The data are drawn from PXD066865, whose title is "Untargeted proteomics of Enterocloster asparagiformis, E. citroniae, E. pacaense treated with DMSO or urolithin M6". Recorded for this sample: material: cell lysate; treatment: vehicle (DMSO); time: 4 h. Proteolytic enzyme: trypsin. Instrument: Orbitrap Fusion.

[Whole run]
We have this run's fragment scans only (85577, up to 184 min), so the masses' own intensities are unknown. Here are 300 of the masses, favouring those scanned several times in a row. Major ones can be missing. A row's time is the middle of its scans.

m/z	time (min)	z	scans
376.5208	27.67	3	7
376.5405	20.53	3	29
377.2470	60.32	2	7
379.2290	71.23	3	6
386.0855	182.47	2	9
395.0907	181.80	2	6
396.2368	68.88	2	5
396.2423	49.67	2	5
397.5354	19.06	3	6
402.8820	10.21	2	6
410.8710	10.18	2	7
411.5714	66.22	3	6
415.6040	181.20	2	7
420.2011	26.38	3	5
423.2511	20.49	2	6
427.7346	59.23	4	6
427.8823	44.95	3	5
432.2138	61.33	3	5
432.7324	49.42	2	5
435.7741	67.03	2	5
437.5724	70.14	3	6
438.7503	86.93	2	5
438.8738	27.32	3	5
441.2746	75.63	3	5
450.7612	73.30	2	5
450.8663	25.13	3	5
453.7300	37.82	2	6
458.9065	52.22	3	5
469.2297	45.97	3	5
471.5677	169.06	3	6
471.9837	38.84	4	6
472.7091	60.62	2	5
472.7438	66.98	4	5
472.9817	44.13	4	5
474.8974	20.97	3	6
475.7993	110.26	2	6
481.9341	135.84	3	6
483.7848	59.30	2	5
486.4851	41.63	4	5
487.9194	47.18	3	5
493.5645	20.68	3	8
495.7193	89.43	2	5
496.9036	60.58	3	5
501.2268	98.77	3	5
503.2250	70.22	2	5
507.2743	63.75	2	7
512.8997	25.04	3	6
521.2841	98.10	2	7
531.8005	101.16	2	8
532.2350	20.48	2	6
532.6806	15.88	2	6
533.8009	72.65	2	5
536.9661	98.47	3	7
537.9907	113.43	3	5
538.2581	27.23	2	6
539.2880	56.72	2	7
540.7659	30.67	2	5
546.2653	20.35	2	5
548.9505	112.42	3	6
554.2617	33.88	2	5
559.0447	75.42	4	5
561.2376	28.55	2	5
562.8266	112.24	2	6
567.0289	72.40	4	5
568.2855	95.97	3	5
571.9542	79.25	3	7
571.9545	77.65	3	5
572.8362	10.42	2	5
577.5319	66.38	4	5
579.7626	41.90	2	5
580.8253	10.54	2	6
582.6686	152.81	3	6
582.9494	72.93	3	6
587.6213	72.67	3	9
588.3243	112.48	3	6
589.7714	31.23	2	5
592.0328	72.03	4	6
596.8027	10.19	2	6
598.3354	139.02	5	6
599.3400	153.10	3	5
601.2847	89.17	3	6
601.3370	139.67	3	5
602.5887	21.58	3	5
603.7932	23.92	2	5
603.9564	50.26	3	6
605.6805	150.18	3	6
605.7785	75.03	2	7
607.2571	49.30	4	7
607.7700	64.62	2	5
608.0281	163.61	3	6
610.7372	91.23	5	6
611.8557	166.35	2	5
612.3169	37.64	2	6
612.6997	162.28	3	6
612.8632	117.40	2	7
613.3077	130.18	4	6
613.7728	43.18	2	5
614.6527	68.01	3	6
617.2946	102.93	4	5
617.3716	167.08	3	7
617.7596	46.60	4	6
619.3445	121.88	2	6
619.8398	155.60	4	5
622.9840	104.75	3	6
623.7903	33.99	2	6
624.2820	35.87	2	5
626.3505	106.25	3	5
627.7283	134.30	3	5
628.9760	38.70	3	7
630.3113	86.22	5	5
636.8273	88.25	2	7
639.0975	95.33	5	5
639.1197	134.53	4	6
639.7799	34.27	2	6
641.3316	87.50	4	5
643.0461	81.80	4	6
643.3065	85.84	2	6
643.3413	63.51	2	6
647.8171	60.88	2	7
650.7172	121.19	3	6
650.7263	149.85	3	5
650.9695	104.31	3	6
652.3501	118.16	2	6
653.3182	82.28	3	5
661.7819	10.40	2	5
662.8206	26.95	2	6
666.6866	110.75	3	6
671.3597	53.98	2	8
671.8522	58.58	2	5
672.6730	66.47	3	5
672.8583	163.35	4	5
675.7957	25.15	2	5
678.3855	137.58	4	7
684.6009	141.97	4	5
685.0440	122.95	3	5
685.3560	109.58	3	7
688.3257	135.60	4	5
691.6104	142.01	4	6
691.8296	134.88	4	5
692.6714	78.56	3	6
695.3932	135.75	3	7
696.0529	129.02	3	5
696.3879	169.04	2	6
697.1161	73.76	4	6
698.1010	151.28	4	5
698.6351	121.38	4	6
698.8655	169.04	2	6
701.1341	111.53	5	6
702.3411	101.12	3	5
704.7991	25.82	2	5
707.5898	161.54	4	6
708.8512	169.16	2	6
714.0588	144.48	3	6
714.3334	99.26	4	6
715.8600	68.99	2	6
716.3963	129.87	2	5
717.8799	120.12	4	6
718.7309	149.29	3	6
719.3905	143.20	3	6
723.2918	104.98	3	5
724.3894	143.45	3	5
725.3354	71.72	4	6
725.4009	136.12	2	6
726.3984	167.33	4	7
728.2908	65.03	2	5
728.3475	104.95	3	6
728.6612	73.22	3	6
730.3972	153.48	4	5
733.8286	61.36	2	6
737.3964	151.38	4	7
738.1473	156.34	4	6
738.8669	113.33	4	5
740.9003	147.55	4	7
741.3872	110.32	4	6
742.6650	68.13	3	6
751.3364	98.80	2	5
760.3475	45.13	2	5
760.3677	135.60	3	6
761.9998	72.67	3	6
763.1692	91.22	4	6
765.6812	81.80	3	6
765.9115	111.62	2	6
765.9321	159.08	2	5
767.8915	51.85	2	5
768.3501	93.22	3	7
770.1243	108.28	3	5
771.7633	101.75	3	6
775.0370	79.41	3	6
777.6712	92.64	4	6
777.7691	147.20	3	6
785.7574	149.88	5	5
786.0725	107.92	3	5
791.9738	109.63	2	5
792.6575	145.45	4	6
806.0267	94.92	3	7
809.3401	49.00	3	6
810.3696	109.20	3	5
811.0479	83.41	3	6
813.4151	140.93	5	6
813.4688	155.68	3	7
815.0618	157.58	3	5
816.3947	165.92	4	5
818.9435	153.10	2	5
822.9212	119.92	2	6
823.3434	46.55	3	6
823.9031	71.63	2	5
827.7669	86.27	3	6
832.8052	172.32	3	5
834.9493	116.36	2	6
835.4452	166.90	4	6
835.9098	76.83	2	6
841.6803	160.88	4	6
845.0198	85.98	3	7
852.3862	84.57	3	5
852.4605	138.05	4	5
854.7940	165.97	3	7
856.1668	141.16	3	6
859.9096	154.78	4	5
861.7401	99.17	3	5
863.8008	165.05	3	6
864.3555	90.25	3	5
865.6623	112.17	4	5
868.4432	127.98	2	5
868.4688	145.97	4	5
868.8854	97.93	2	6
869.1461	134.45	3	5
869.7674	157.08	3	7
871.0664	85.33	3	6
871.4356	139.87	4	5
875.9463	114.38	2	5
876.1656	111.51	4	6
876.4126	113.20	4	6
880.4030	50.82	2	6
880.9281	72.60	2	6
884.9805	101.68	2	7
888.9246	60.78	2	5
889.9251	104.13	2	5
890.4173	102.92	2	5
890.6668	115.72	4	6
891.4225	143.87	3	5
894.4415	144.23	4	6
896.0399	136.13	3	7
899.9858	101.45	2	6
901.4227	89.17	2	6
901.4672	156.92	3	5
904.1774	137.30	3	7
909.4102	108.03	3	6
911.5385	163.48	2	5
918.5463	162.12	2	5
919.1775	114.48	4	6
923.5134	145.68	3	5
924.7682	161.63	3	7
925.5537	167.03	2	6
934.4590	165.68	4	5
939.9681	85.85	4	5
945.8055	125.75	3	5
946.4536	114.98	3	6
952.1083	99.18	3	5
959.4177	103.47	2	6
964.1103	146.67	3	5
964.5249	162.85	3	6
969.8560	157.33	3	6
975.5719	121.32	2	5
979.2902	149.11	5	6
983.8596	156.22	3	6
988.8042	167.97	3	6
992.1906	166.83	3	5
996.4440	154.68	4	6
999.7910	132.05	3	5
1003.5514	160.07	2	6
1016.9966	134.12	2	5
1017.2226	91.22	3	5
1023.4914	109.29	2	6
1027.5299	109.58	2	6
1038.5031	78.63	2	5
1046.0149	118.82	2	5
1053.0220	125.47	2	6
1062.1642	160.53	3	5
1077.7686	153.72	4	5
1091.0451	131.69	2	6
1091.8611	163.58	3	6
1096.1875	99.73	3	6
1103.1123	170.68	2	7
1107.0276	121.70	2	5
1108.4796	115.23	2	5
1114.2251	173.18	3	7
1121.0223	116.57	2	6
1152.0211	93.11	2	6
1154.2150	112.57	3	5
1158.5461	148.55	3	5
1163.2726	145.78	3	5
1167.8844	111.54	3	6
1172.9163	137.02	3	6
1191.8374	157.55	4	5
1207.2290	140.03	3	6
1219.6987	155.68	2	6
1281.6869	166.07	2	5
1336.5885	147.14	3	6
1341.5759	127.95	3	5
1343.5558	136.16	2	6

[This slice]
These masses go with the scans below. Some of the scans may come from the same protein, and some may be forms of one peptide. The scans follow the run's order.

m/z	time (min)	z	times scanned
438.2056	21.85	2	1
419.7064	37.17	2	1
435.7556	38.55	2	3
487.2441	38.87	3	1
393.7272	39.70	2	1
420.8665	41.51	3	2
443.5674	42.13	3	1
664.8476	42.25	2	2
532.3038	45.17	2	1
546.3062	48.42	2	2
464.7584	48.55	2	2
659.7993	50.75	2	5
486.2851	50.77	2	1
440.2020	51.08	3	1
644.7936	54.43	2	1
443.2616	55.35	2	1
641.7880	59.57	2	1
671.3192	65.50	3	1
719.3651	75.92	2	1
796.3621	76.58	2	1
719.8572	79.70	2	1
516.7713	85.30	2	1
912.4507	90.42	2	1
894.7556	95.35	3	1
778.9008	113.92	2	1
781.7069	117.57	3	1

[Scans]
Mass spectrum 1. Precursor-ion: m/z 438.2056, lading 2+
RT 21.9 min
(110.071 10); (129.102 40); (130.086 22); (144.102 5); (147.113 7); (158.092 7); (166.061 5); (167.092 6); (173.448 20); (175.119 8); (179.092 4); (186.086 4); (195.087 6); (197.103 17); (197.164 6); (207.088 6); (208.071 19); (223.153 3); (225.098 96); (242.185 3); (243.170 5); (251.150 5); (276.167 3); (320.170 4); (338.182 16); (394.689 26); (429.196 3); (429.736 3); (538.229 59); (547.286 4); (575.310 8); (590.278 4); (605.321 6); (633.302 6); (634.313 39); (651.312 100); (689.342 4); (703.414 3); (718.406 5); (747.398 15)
Annotated peaks:
175.119 y1
276.167 y2
538.229 y4
651.312 y5
394.689 y6++
225.098 b2
338.182 b3
158.092 y1-NH3
633.302 y5-H2O
207.088 b2-H2O
320.170 b3-H2O
197.103 a2
429.196 parent-H2O++
223.153 int HI-CO
251.150 int HI
110.071 immonium H
Suggested sequence: SHITC[+58.0055]TR
Match confidence: 90%

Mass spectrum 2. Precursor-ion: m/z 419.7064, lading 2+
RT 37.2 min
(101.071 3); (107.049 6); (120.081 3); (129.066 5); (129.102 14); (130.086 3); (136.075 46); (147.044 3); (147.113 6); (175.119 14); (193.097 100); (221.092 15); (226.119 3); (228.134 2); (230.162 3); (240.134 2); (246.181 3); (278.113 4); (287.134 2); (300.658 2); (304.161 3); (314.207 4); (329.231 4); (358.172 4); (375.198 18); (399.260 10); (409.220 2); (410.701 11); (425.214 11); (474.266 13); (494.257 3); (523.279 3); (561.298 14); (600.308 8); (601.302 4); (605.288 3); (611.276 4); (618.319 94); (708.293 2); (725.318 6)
Annotated peaks:
175.119 y1
304.161 y2
375.198 y3
474.266 y4
561.298 y5
618.319 y6
221.092 b2
278.113 b3
287.134 y2-NH3
358.172 y3-NH3
600.308 y6-H2O
300.658 y6-H2O++
193.097 a2
410.701 parent-H2O++
136.075 immonium Y
Suggested sequence: GYGSVAER
Match confidence: 99%

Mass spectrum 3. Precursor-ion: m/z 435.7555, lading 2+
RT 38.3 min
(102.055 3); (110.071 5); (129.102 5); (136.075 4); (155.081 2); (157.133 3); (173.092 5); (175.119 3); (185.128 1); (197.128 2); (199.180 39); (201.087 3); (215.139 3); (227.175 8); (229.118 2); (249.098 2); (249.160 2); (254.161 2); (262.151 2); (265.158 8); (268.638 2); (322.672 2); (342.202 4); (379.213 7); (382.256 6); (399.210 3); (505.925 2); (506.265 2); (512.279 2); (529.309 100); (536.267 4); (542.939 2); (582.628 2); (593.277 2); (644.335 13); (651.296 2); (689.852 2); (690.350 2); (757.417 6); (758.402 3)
Annotated peaks:
529.309 y4
265.158 y4++
644.335 y5
322.672 y5++
757.417 y6
379.213 y6++
227.175 b2
342.202 b3
512.279 y4-NH3
199.180 a2
229.118 int ID
254.161 int PR
382.256 int PRK
102.055 immonium E
Suggested sequence: IIDPRKE
Match confidence: 85%

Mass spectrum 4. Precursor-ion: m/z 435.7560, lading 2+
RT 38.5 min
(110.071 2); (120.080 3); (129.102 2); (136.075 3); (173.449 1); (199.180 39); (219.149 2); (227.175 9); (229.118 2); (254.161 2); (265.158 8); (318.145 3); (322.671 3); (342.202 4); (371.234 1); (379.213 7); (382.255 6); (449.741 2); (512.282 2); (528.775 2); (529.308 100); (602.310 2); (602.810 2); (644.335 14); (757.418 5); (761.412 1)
The same precursor as scan 3 and at about the same time. Shared peaks include that scan's b2, b3, y4, y4++, y5, y5++, y6 and y6++.
Annotated peaks:
529.308 y4
265.158 y4++
644.335 y5
322.671 y5++
757.418 y6
379.213 y6++
227.175 b2
342.202 b3
512.282 y4-NH3
199.180 a2
229.118 int ID
254.161 int PR
382.255 int PRK
Suggested sequence: IIDPRKE
Match confidence: 95%

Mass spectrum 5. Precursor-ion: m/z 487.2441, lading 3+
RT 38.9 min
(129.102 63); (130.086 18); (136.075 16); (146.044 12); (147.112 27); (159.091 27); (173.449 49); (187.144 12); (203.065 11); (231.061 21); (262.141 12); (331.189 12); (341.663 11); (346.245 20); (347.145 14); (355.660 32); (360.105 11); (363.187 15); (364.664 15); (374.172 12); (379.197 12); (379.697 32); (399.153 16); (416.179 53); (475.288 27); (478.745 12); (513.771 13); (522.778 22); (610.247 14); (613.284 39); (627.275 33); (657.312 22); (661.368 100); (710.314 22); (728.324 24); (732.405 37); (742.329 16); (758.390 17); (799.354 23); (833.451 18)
Annotated peaks:
147.112 y1
346.245 y3
475.288 y4
661.368 y5
331.189 y5++
732.405 y6
833.451 y7
522.778 y9++
416.179 b4
627.275 b6
728.324 b7
364.664 b7++
799.354 b8
657.312 b12++
129.102 y1-H2O
130.086 y1-NH3
513.771 y9-H2O++
399.153 b4-NH3
610.247 b6-NH3
710.314 b7-H2O
355.660 b7-H2O++
613.284 b11-NH3++
203.065 int DD-CO
231.061 int DD
159.091 immonium W
Suggested sequence: KGDDPNTAWEKAK
Match confidence: 99%

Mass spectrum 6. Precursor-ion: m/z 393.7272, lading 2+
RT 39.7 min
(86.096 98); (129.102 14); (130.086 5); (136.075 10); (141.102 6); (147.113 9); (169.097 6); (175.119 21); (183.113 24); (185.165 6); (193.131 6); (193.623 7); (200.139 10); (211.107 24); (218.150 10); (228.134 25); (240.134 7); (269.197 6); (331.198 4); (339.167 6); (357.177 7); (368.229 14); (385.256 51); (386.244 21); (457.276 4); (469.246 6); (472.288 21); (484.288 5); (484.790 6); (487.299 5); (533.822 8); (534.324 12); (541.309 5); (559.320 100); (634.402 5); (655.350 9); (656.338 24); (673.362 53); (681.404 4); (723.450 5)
Annotated peaks:
175.119 y1
385.256 y3
472.288 y4
559.320 y5
673.362 y6
228.134 b2
368.229 y3-NH3
541.309 y5-H2O
655.350 y6-H2O
656.338 y6-NH3
211.107 b2-NH3
200.139 a2
86.096 immonium L/I
Suggested sequence: LNSSPIR
Match confidence: 99%

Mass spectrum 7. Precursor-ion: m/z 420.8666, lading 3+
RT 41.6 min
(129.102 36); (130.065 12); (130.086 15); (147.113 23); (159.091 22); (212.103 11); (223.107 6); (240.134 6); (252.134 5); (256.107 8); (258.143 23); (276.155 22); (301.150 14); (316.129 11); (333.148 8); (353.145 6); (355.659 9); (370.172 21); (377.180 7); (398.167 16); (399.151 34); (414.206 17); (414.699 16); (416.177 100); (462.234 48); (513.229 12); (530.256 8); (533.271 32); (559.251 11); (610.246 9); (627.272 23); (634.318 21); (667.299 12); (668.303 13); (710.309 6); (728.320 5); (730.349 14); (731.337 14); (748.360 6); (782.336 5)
Compared with scan 5, this peptide measures about 199.13 Da lighter. Shared peaks include that scan's b4, b6, b7 and y1. Moved by the same mass: that scan's y4 to 276.155 (y2 here), y5 to 462.234 (y3 here), y6 to 533.271 (y4 here), y7 to 634.318 (y5 here).
Annotated peaks:
147.113 y1
276.155 y2
462.234 y3
533.271 y4
634.318 y5
748.360 y6
301.150 b3
416.177 b4
513.229 b5
627.272 b6
728.320 b7
129.102 y1-H2O
130.086 y1-NH3
258.143 y2-H2O
223.107 y3-NH3++
730.349 y6-H2O
731.337 y6-NH3
414.206 y7-H2O++
414.699 y7-NH3++
398.167 b4-H2O
399.151 b4-NH3
610.246 b6-NH3
710.309 b7-H2O
355.659 b7-H2O++
782.336 b8-NH3
212.103 int PN
316.129 int WE
159.091 immonium W
Suggested sequence: KGDDPNTAWEK
Match confidence: 99%

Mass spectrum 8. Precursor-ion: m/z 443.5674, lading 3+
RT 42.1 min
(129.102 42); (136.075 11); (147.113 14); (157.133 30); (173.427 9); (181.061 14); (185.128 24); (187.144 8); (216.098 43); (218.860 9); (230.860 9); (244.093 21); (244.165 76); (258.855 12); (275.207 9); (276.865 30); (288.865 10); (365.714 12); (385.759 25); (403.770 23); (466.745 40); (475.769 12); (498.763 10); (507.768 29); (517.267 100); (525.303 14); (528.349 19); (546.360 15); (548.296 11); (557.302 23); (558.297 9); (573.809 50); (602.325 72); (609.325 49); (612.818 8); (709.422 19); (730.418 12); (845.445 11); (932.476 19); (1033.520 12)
Annotated peaks:
147.113 y1
275.207 y2
546.360 y5
709.422 y6
507.768 y9++
557.302 y10++
216.098 b2
129.102 y1-H2O
528.349 y5-H2O
475.769 y9-CH4SO++
498.763 y9-H2O++
525.303 y10-CH4SO++
548.296 y10-H2O++
612.818 y11-NH3++
136.075 immonium Y
Suggested sequence: SQVGTM(ox)YGTLKK
Match confidence: 99%
Likely also present: IAITSDKPQTTR/3 at m/z 444.25, with b2 185.128, y5 602.325, y6 730.418, y7 845.445, y8 932.476, y9 1033.520

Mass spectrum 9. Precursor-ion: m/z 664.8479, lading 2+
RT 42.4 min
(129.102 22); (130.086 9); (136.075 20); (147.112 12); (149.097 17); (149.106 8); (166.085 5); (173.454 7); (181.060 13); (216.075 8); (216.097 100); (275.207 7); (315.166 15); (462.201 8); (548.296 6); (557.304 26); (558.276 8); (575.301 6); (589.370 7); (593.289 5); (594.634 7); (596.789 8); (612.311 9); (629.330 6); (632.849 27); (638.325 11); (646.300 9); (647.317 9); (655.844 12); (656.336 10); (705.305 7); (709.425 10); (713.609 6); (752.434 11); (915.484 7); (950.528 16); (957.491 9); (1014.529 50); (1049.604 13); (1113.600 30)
The same neutral mass as scan 8, in a different charge state and at about the same time. The peaks in common include that scan's b2, y1, y2, y6 and y10++.
Annotated peaks:
147.112 y1
275.207 y2
709.425 y6
957.491 y8
1014.529 y9
1113.600 y10
557.304 y10++
216.097 b2
315.166 b3
129.102 y1-H2O
130.086 y1-NH3
950.528 y9-CH4SO
1049.604 y10-CH4SO
548.296 y10-H2O++
632.849 parent-CH4SO++
655.844 parent-H2O++
656.336 parent-NH3++
136.075 immonium Y
Suggested sequence: SQVGTM(ox)YGTLKK
Match confidence: 99%

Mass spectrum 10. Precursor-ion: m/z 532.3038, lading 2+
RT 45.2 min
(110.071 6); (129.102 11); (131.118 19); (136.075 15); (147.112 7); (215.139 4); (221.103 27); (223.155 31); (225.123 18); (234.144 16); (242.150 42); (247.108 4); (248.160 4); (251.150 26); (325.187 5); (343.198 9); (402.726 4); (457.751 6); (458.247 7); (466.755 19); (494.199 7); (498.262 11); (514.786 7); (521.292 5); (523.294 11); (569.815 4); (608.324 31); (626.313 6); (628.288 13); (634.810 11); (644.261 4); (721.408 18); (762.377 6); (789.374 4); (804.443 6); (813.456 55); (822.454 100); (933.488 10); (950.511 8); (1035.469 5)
Annotated peaks:
147.112 y1
248.160 y2
521.292 y5
608.324 y6
721.408 y7
822.454 y8
950.511 y9
242.150 b2
343.198 b3
129.102 y1-H2O
804.443 y8-H2O
402.726 y8-H2O++
933.488 y9-NH3
466.755 y9-H2O++
225.123 b2-NH3
325.187 b3-H2O
523.294 parent-H2O++
215.139 int TI
Suggested sequence: IQTISTTATK
Match confidence: 99%

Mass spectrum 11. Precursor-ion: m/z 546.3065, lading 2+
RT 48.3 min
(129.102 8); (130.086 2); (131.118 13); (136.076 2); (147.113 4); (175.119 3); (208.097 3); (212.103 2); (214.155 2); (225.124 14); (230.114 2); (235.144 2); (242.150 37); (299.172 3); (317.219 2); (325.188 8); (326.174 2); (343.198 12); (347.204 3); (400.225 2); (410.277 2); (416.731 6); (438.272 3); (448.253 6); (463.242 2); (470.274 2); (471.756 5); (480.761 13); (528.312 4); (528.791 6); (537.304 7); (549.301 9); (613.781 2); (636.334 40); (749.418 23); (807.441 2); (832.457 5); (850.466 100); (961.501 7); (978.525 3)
Annotated peaks:
175.119 y1
347.204 y3
448.253 y4
549.301 y5
636.334 y6
749.418 y7
850.466 y8
978.525 y9
242.150 b2
343.198 b3
832.457 y8-H2O
416.731 y8-H2O++
961.501 y9-NH3
480.761 y9-H2O++
225.124 b2-NH3
325.188 b3-H2O
326.174 b3-NH3
438.272 b4-H2O
214.155 a2
537.304 parent-H2O++
212.103 int QT-H2O
230.114 int QT
Suggested sequence: IQTISTTATR
Match confidence: 99%

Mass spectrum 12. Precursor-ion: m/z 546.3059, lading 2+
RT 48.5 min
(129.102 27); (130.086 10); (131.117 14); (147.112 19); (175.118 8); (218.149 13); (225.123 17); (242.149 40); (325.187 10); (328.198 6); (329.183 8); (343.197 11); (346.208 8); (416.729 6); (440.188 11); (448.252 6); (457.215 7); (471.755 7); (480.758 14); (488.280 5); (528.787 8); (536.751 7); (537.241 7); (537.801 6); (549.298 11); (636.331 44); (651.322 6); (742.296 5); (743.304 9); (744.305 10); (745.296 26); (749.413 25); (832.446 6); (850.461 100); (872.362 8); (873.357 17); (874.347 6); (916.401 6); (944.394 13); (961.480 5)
Same precursor as scan 11 and at about the same time. Recurring here: that scan's b2, b3, y1, y4, y5, y6, y7 and y8.
Annotated peaks:
175.118 y1
448.252 y4
549.298 y5
636.331 y6
749.413 y7
850.461 y8
242.149 b2
343.197 b3
832.446 y8-H2O
416.729 y8-H2O++
480.758 y9-H2O++
225.123 b2-NH3
325.187 b3-H2O
Suggested sequence: IQTISTTATR
Match confidence: 99%

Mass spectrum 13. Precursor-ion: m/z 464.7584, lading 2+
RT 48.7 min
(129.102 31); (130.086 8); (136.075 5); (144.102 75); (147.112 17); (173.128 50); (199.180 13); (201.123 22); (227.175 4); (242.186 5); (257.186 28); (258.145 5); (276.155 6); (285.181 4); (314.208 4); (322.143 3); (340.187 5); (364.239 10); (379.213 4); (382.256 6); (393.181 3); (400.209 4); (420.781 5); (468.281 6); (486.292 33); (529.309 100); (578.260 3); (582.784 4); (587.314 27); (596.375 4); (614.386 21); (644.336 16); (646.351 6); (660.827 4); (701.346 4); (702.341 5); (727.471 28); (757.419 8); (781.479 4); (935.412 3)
Annotated peaks: -
Suggested sequence: no reliable match

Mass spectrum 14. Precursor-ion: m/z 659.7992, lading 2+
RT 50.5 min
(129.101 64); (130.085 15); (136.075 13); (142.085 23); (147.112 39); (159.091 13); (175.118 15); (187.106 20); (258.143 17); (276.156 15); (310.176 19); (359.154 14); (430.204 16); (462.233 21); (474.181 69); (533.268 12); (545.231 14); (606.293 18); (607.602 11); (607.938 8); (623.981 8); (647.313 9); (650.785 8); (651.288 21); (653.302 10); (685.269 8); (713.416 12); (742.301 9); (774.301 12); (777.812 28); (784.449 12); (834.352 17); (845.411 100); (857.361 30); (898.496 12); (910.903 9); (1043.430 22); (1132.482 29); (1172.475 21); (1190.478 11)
Compared with scan 7, the neutral mass is about 58.01 Da heavier. Shared peaks include that scan's y1, y2, y3 and y4. Moved by the same mass: scan 7's b3 to 359.154, b4 to 474.181, b6 to 685.269.
Annotated peaks:
147.112 y1
276.156 y2
462.233 y3
533.268 y4
845.411 y7
1132.482 y10
359.154 b3
474.181 b4
685.269 b6
857.361 b8
1043.430 b9
1172.475 b10
129.101 y1-H2O
130.085 y1-NH3
258.143 y2-H2O
650.785 parent-H2O++
651.288 parent-NH3++
159.091 immonium W
Suggested sequence: K(cm)GDDPNTAWEK
Match confidence: 75%

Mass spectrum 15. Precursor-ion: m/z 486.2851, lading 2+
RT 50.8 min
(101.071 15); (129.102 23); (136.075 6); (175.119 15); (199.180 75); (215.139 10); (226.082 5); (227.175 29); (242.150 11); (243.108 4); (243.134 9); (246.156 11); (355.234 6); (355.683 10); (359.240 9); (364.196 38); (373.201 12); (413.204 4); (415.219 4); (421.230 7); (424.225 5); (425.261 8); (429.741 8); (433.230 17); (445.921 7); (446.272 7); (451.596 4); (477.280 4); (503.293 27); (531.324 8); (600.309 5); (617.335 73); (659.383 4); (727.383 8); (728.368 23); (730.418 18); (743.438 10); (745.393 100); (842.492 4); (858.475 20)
Annotated peaks:
175.119 y1
246.156 y2
359.240 y3
446.272 y4
503.293 y5
617.335 y6
745.393 y7
373.201 y7++
858.475 y8
429.741 y8++
227.175 b2
355.234 b3
600.309 y6-NH3
727.383 y7-H2O
728.368 y7-NH3
364.196 y7-H2O++
421.230 y8-NH3++
199.180 a2
477.280 parent-H2O++
242.150 int LQ
243.108 int QN
101.071 immonium Q
Suggested sequence: ILQNGSLAR
Match confidence: 99%

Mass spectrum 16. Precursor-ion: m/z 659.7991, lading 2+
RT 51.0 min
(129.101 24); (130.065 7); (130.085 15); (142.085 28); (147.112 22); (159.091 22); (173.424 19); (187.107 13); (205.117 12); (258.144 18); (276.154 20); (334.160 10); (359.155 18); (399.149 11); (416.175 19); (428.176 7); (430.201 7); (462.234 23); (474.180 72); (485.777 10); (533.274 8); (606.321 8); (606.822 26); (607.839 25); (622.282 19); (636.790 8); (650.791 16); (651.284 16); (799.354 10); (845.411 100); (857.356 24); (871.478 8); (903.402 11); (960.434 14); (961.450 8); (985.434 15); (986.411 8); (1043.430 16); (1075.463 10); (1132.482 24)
Against scan 7, the neutral mass is about 58.01 Da heavier. Shared peaks include that scan's y1, y2, y3 and y4. Moved by the same mass: scan 7's b3 to 359.155, b4 to 474.180.
Annotated peaks:
147.112 y1
276.154 y2
462.234 y3
533.274 y4
845.411 y7
960.434 y8
1075.463 y9
1132.482 y10
359.155 b3
474.180 b4
857.356 b8
1043.430 b9
129.101 y1-H2O
130.085 y1-NH3
258.144 y2-H2O
650.791 parent-H2O++
651.284 parent-NH3++
428.176 int DPNT
159.091 immonium W
Suggested sequence: K(cm)GDDPNTAWEK
Match confidence: 75%

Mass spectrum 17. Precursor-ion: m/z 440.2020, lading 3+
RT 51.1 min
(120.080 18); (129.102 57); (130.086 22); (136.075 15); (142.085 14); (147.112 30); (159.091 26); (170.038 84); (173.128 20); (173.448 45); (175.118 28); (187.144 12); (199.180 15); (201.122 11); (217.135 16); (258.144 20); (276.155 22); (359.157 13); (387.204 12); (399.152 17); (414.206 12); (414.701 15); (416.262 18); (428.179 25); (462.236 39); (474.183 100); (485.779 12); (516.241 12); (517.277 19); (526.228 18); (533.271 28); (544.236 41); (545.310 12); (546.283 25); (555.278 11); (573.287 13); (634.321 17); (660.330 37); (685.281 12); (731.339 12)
Relative to scan 7, the neutral mass is about 58.01 Da heavier. Shared peaks include scan 7's y1, y2, y3, y4 and y5. Shifted by that mass: scan 7's b3 to 359.157, b4 to 474.183, b6 to 685.281.
Annotated peaks:
147.112 y1
276.155 y2
462.236 y3
533.271 y4
634.321 y5
359.157 b3
474.183 b4
685.281 b6
129.102 y1-H2O
130.086 y1-NH3
258.144 y2-H2O
516.241 y4-NH3
731.339 y6-NH3
414.206 y7-H2O++
414.701 y7-NH3++
428.179 int DPNT
159.091 immonium W
Suggested sequence: K(cm)GDDPNTAWEK
Match confidence: 65%

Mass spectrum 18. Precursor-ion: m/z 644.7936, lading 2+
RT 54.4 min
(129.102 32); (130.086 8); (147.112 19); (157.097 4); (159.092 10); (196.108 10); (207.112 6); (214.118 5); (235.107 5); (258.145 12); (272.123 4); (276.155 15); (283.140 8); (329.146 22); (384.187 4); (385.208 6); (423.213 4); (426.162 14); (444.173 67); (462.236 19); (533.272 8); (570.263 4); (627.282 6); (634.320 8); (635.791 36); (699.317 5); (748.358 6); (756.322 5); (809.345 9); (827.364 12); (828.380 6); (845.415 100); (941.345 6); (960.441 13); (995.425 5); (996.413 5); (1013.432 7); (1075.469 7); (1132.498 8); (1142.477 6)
Against scan 7, this peptide measures about 27.99 Da heavier. Recurring here: scan 7's y1, y2, y3, y4, y5 and y6. Shifted by that mass: that scan's b3 to 329.146, b4 to 444.173, b7 to 756.322.
Annotated peaks:
147.112 y1
276.155 y2
462.236 y3
533.272 y4
634.320 y5
748.358 y6
845.415 y7
423.213 y7++
960.441 y8
1075.469 y9
1132.498 y10
157.097 b1
214.118 b2
329.146 b3
444.173 b4
756.322 b7
1013.432 b9
1142.477 b10
130.086 y1-NH3
258.145 y2-H2O
828.380 y7-NH3
196.108 b2-H2O
426.162 b4-H2O
809.345 b8-H2O
995.425 b9-H2O
996.413 b9-NH3
129.102 a1
635.791 parent-H2O++
384.187 int PNTA
570.263 int PNTAW
159.092 immonium W
Suggested sequence: (fo)-KGDDPNTAWEK
Match confidence: 90%

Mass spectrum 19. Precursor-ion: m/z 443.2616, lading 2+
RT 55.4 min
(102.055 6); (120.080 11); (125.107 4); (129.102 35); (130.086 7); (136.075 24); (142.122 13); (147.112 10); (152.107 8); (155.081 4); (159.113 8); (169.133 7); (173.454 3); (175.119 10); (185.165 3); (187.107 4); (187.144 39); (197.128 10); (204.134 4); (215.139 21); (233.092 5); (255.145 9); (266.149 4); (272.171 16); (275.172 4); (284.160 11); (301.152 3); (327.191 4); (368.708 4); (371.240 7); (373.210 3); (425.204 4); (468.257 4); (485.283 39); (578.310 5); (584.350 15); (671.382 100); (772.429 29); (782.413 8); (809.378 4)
Annotated peaks:
175.119 y1
272.171 y2
371.240 y3
485.283 y4
584.350 y5
671.382 y6
772.429 y7
215.139 b2
255.145 y2-NH3
468.257 y4-NH3
327.191 y6-H2O++
197.128 b2-H2O
284.160 b3-H2O
187.144 a2
159.113 int SV-CO
187.107 int SV
301.152 int SVN
Suggested sequence: LTSVNVPR
Match confidence: 99%

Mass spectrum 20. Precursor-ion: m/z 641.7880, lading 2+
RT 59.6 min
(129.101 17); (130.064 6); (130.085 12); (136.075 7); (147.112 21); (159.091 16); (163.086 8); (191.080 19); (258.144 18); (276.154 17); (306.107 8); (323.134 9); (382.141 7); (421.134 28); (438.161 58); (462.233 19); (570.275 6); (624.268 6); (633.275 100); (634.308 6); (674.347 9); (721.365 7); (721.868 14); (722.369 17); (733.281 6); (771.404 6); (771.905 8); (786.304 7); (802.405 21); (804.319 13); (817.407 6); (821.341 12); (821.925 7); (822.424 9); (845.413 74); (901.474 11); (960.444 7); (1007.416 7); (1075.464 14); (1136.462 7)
Compared with scan 7, this peptide measures about 21.98 Da heavier. Shared peaks include that scan's y1, y2, y3 and y5. Moved by the same mass: that scan's b3 to 323.134, b4 to 438.161.
Annotated peaks:
147.112 y1
276.154 y2
462.233 y3
634.308 y5
845.413 y7
960.444 y8
323.134 b3
438.161 b4
821.341 b8
1007.416 b9
1136.462 b10
129.101 y1-H2O
130.085 y1-NH3
258.144 y2-H2O
306.107 b3-NH3
421.134 b4-NH3
733.281 b7-NH3
804.319 b8-NH3
633.275 parent-NH3++
159.091 immonium W
Suggested sequence: KGDDPNTAWEK with a sodium ion in place of a proton (+21.982 Da); the site is not settled
Match confidence: 90%

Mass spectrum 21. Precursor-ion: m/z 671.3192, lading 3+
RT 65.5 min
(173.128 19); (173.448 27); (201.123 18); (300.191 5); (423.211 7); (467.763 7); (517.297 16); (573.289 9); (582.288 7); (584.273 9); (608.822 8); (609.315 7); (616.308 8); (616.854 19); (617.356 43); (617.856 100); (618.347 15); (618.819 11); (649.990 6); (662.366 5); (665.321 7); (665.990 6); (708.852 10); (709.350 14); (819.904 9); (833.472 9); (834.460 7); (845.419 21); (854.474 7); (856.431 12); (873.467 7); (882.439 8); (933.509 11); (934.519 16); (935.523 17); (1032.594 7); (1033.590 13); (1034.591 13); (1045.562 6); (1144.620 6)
Annotated peaks:
845.419 y7
423.211 y7++
882.439 y15++
584.273 b10++
616.308 y5-H2O
649.990 parent-CH4SO+++
665.321 parent-H2O+++
Suggested sequence: M(ox)TDFIKKGDDPNTAWEK
Match confidence: 60%

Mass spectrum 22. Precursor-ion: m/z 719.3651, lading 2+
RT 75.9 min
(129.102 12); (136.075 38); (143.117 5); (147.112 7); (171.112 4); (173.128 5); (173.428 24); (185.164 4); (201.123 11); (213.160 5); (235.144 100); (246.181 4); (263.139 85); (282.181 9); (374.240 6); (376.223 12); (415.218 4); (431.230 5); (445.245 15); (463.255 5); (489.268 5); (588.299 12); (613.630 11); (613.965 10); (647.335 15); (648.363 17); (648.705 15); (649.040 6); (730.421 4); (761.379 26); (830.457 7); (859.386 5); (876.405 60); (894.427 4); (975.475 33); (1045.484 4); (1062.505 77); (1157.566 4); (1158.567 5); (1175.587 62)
Annotated peaks:
147.112 y1
246.181 y2
374.240 y3
489.268 y4
647.335 y6
761.379 y7
876.405 y8
975.475 y9
1062.505 y10
1175.587 y11
588.299 y11++
263.139 b2
376.223 b3
463.255 b4
129.102 y1-H2O
859.386 y8-NH3
1045.484 y10-NH3
1158.567 y11-NH3
445.245 b4-H2O
235.144 a2
173.128 int LS-CO
185.164 int VL-CO
201.123 int LS
213.160 int VL
415.218 int LSVD
136.075 immonium Y
Suggested sequence: YVLSVDNGTDQVK
Match confidence: 99%

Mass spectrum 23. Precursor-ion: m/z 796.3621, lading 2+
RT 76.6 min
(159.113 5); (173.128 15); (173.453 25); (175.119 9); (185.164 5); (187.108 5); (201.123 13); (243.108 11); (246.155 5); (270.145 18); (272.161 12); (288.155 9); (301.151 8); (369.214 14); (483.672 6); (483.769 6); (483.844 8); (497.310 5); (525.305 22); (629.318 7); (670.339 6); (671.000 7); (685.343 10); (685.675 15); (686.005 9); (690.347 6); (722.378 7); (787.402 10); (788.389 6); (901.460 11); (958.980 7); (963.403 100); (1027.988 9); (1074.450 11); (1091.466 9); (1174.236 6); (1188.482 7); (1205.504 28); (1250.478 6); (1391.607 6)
Annotated peaks:
175.119 y1
246.155 y2
963.403 y8
1091.466 y9
1205.504 y10
1391.607 y12
201.123 b2
288.155 b3
629.318 b6
1188.482 y10-NH3
270.145 b3-H2O
369.214 b4-H2O
173.128 a2
159.113 int SV-CO
187.108 int SV
243.108 int NQ
301.151 int SVN
Suggested sequence: SISVNQPNC[+58.0055]C[+58.0055]AIAR
Match confidence: 90%

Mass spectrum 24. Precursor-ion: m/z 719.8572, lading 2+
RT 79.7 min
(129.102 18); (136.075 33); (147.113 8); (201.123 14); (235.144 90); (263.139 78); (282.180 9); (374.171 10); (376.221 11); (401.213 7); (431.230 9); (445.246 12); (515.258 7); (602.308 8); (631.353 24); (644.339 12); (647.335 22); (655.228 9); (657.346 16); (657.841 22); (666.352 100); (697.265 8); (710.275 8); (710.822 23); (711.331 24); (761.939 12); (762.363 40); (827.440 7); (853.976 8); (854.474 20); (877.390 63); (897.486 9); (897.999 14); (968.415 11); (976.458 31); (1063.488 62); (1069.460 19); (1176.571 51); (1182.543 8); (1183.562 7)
Compared with scan 22, this peptide measures about 0.98 Da heavier. The peaks in common include scan 22's b2, b3, y1 and y6. Shifted by that mass: scan 22's y7 to 762.363, y8 to 877.390, y9 to 976.458, y10 to 1063.488, y11 to 1176.571.
Annotated peaks:
147.113 y1
647.335 y6
762.363 y7
877.390 y8
976.458 y9
1063.488 y10
1176.571 y11
263.139 b2
376.221 b3
129.102 y1-H2O
445.246 b4-H2O
235.144 a2
201.123 int LS
136.075 immonium Y
Suggested sequence: YVLSVDN(deam)GTDQVK
Match confidence: 99%

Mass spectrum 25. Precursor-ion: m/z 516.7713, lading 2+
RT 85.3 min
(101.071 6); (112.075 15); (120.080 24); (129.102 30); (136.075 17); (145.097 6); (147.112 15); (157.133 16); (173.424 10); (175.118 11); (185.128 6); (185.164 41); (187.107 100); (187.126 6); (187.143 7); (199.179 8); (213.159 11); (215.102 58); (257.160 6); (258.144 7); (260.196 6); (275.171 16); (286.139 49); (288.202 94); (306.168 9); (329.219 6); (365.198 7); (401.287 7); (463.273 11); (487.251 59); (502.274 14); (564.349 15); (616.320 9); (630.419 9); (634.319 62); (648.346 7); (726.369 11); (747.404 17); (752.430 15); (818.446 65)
Annotated peaks:
147.112 y1
275.171 y2
487.251 y4
634.319 y5
747.404 y6
818.446 y7
215.102 b2
286.139 b3
129.102 y1-H2O
257.160 y2-H2O
365.198 y6-H2O++
187.107 a2
258.144 a3
157.133 int AI-CO
185.128 int AI
101.071 immonium Q
120.080 immonium F
Suggested sequence: DVAIFPDQK
Match confidence: 99%

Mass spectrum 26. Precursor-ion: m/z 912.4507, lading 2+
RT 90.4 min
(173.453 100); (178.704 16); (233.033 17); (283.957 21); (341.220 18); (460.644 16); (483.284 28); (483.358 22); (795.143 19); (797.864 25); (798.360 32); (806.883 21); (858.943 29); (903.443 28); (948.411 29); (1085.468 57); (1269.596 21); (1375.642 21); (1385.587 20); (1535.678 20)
Annotated peaks:
948.411 y8
1085.468 y9
1269.596 y11
341.220 b3
797.864 y14-NH3++
1535.678 b14-NH3
903.443 parent-H2O++
798.360 y14-NH3++ iso1
Suggested sequence: LVQVDAIHC[+58.0055]DLESAPR
Match confidence: 90%

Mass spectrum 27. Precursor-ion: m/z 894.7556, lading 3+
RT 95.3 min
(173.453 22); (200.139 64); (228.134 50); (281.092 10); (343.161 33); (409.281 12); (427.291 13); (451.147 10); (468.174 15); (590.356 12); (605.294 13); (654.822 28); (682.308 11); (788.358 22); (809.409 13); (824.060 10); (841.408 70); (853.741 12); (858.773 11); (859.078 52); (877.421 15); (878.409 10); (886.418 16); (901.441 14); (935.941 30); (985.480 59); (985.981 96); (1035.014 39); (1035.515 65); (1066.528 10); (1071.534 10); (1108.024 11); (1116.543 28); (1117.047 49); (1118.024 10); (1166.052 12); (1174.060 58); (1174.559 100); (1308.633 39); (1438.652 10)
Annotated peaks: -
Suggested sequence: unidentified

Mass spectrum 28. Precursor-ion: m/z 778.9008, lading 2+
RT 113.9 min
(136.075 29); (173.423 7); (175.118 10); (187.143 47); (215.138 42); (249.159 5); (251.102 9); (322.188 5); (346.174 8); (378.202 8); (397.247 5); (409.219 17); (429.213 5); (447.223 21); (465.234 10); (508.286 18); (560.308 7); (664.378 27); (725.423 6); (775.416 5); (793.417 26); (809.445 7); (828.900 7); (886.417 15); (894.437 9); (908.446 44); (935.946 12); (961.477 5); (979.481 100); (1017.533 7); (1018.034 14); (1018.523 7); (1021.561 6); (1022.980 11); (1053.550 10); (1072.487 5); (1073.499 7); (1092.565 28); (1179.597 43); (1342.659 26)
Annotated peaks:
175.118 y1
322.188 y2
409.219 y3
508.286 y4
664.378 y6
793.417 y7
908.446 y8
979.481 y9
1092.565 y10
1179.597 y11
1342.659 y12
215.138 b2
378.202 b3
465.234 b4
961.477 y9-H2O
447.223 b4-H2O
560.308 b5-H2O
187.143 a2
251.102 int YS
136.075 immonium Y
Suggested sequence: TLYSIADEGVVSFR
Match confidence: 99%

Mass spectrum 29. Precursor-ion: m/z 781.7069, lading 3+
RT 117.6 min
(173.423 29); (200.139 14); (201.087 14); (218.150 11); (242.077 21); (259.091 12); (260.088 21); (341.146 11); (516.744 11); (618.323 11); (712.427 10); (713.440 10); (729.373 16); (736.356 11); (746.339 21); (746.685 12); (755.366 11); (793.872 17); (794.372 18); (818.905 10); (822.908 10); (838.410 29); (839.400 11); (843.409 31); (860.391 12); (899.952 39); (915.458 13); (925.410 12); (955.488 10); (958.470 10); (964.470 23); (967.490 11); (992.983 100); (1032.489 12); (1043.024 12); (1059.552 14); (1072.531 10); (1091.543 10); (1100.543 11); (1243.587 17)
Annotated peaks:
618.323 y6
838.410 y8
1243.587 y11
736.356 y13++
793.872 y14++
843.409 y15++
899.952 y16++
964.470 y17++
992.983 y18++
260.088 b3
242.077 b3-H2O
341.146 b4-H2O
201.087 int AE
794.372 y14++ iso1
Suggested sequence: DGSVGEIVDEVYNKGYGSVAER
Match confidence: 90%

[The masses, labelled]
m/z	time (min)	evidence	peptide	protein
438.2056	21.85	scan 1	SHITC[+58.0055]TR	a variant or close relative of 6-phosphogluconolactonase (A0A3E2VEH9)
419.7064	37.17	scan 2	GYGSVAER	6-phosphogluconolactonase (A0A3E2VEH9)
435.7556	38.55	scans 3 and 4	IIDPRKE	NifU-like protein involved in Fe-S cluster formation (A0A3E2V2F5)
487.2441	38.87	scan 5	KGDDPNTAWEKAK	NifU-like protein involved in Fe-S cluster formation (A0A3E2V2F5)
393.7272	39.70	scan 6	LNSSPIR	6-phosphogluconolactonase (A0A3E2VEH9)
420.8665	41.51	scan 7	KGDDPNTAWEK	NifU-like protein involved in Fe-S cluster formation (A0A3E2V2F5)
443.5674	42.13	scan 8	SQVGTM(ox)YGTLKK	NifU-like protein involved in Fe-S cluster formation (A0A3E2V2F5)
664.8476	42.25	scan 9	SQVGTM(ox)YGTLKK	NifU-like protein involved in Fe-S cluster formation (A0A3E2V2F5)
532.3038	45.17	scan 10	IQTISTTATK	6-phosphogluconolactonase (A0A3E2VEH9)
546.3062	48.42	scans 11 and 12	IQTISTTATR	a variant or close relative of 6-phosphogluconolactonase (A0A3E2VEH9)
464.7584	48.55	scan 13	unknown	-
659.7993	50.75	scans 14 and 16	K(cm)GDDPNTAWEK (uncertain)	NifU-like protein involved in Fe-S cluster formation (A0A3E2V2F5), if the peptide is right
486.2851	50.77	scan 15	ILQNGSLAR	6-phosphogluconolactonase (A0A3E2VEH9)
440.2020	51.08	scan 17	K(cm)GDDPNTAWEK (uncertain)	NifU-like protein involved in Fe-S cluster formation (A0A3E2V2F5), if the peptide is right
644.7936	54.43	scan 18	(fo)-KGDDPNTAWEK	NifU-like protein involved in Fe-S cluster formation (A0A3E2V2F5)
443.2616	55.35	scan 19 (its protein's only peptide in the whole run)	LTSVNVPR	LacI family transcriptional regulator (A0ABV2G306) (rests on one peptide)
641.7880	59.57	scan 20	KGDDPNTAWEK + a sodium ion in place of a proton (+21.982 Da) (site open)	NifU-like protein involved in Fe-S cluster formation (A0A3E2V2F5)
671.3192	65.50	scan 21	M(ox)TDFIKKGDDPNTAWEK (uncertain)	NifU-like protein involved in Fe-S cluster formation (A0A3E2V2F5), if the peptide is right
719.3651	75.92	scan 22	YVLSVDNGTDQVK	6-phosphogluconolactonase (A0A3E2VEH9)
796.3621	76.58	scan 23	SISVNQPNC[+58.0055]C[+58.0055]AIAR	6-phosphogluconolactonase (A0A3E2VEH9)
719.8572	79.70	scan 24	YVLSVDN(deam)GTDQVK	6-phosphogluconolactonase (A0A3E2VEH9)
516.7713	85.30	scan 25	DVAIFPDQK	6-phosphogluconolactonase (A0A3E2VEH9)
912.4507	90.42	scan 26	LVQVDAIHC[+58.0055]DLESAPR	6-phosphogluconolactonase (A0A3E2VEH9)
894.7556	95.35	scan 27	unknown	-
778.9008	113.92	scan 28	TLYSIADEGVVSFR	6-phosphogluconolactonase (A0A3E2VEH9)
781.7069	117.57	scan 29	DGSVGEIVDEVYNKGYGSVAER	6-phosphogluconolactonase (A0A3E2VEH9)

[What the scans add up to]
- Scans 1, 2, 6, 10, 11, 12, 15, 22, 23, 24, 25, 26, 28 and 29: 12 peptides of 6-phosphogluconolactonase (ABID13_001893, A0A3E2VEH9, Enterocloster citroniae) or of its close relatives.
- Scans 3, 4, 5, 7, 8, 9, 18 and 20: 4 peptides of NifU-like protein involved in Fe-S cluster formation (ABID13_005589, A0A3E2V2F5, Enterocloster citroniae). These scans cover residues 149-160, 200-212 and 224-230 of its 230 residues. Scans 14, 16, 17 and 21 may belong here too.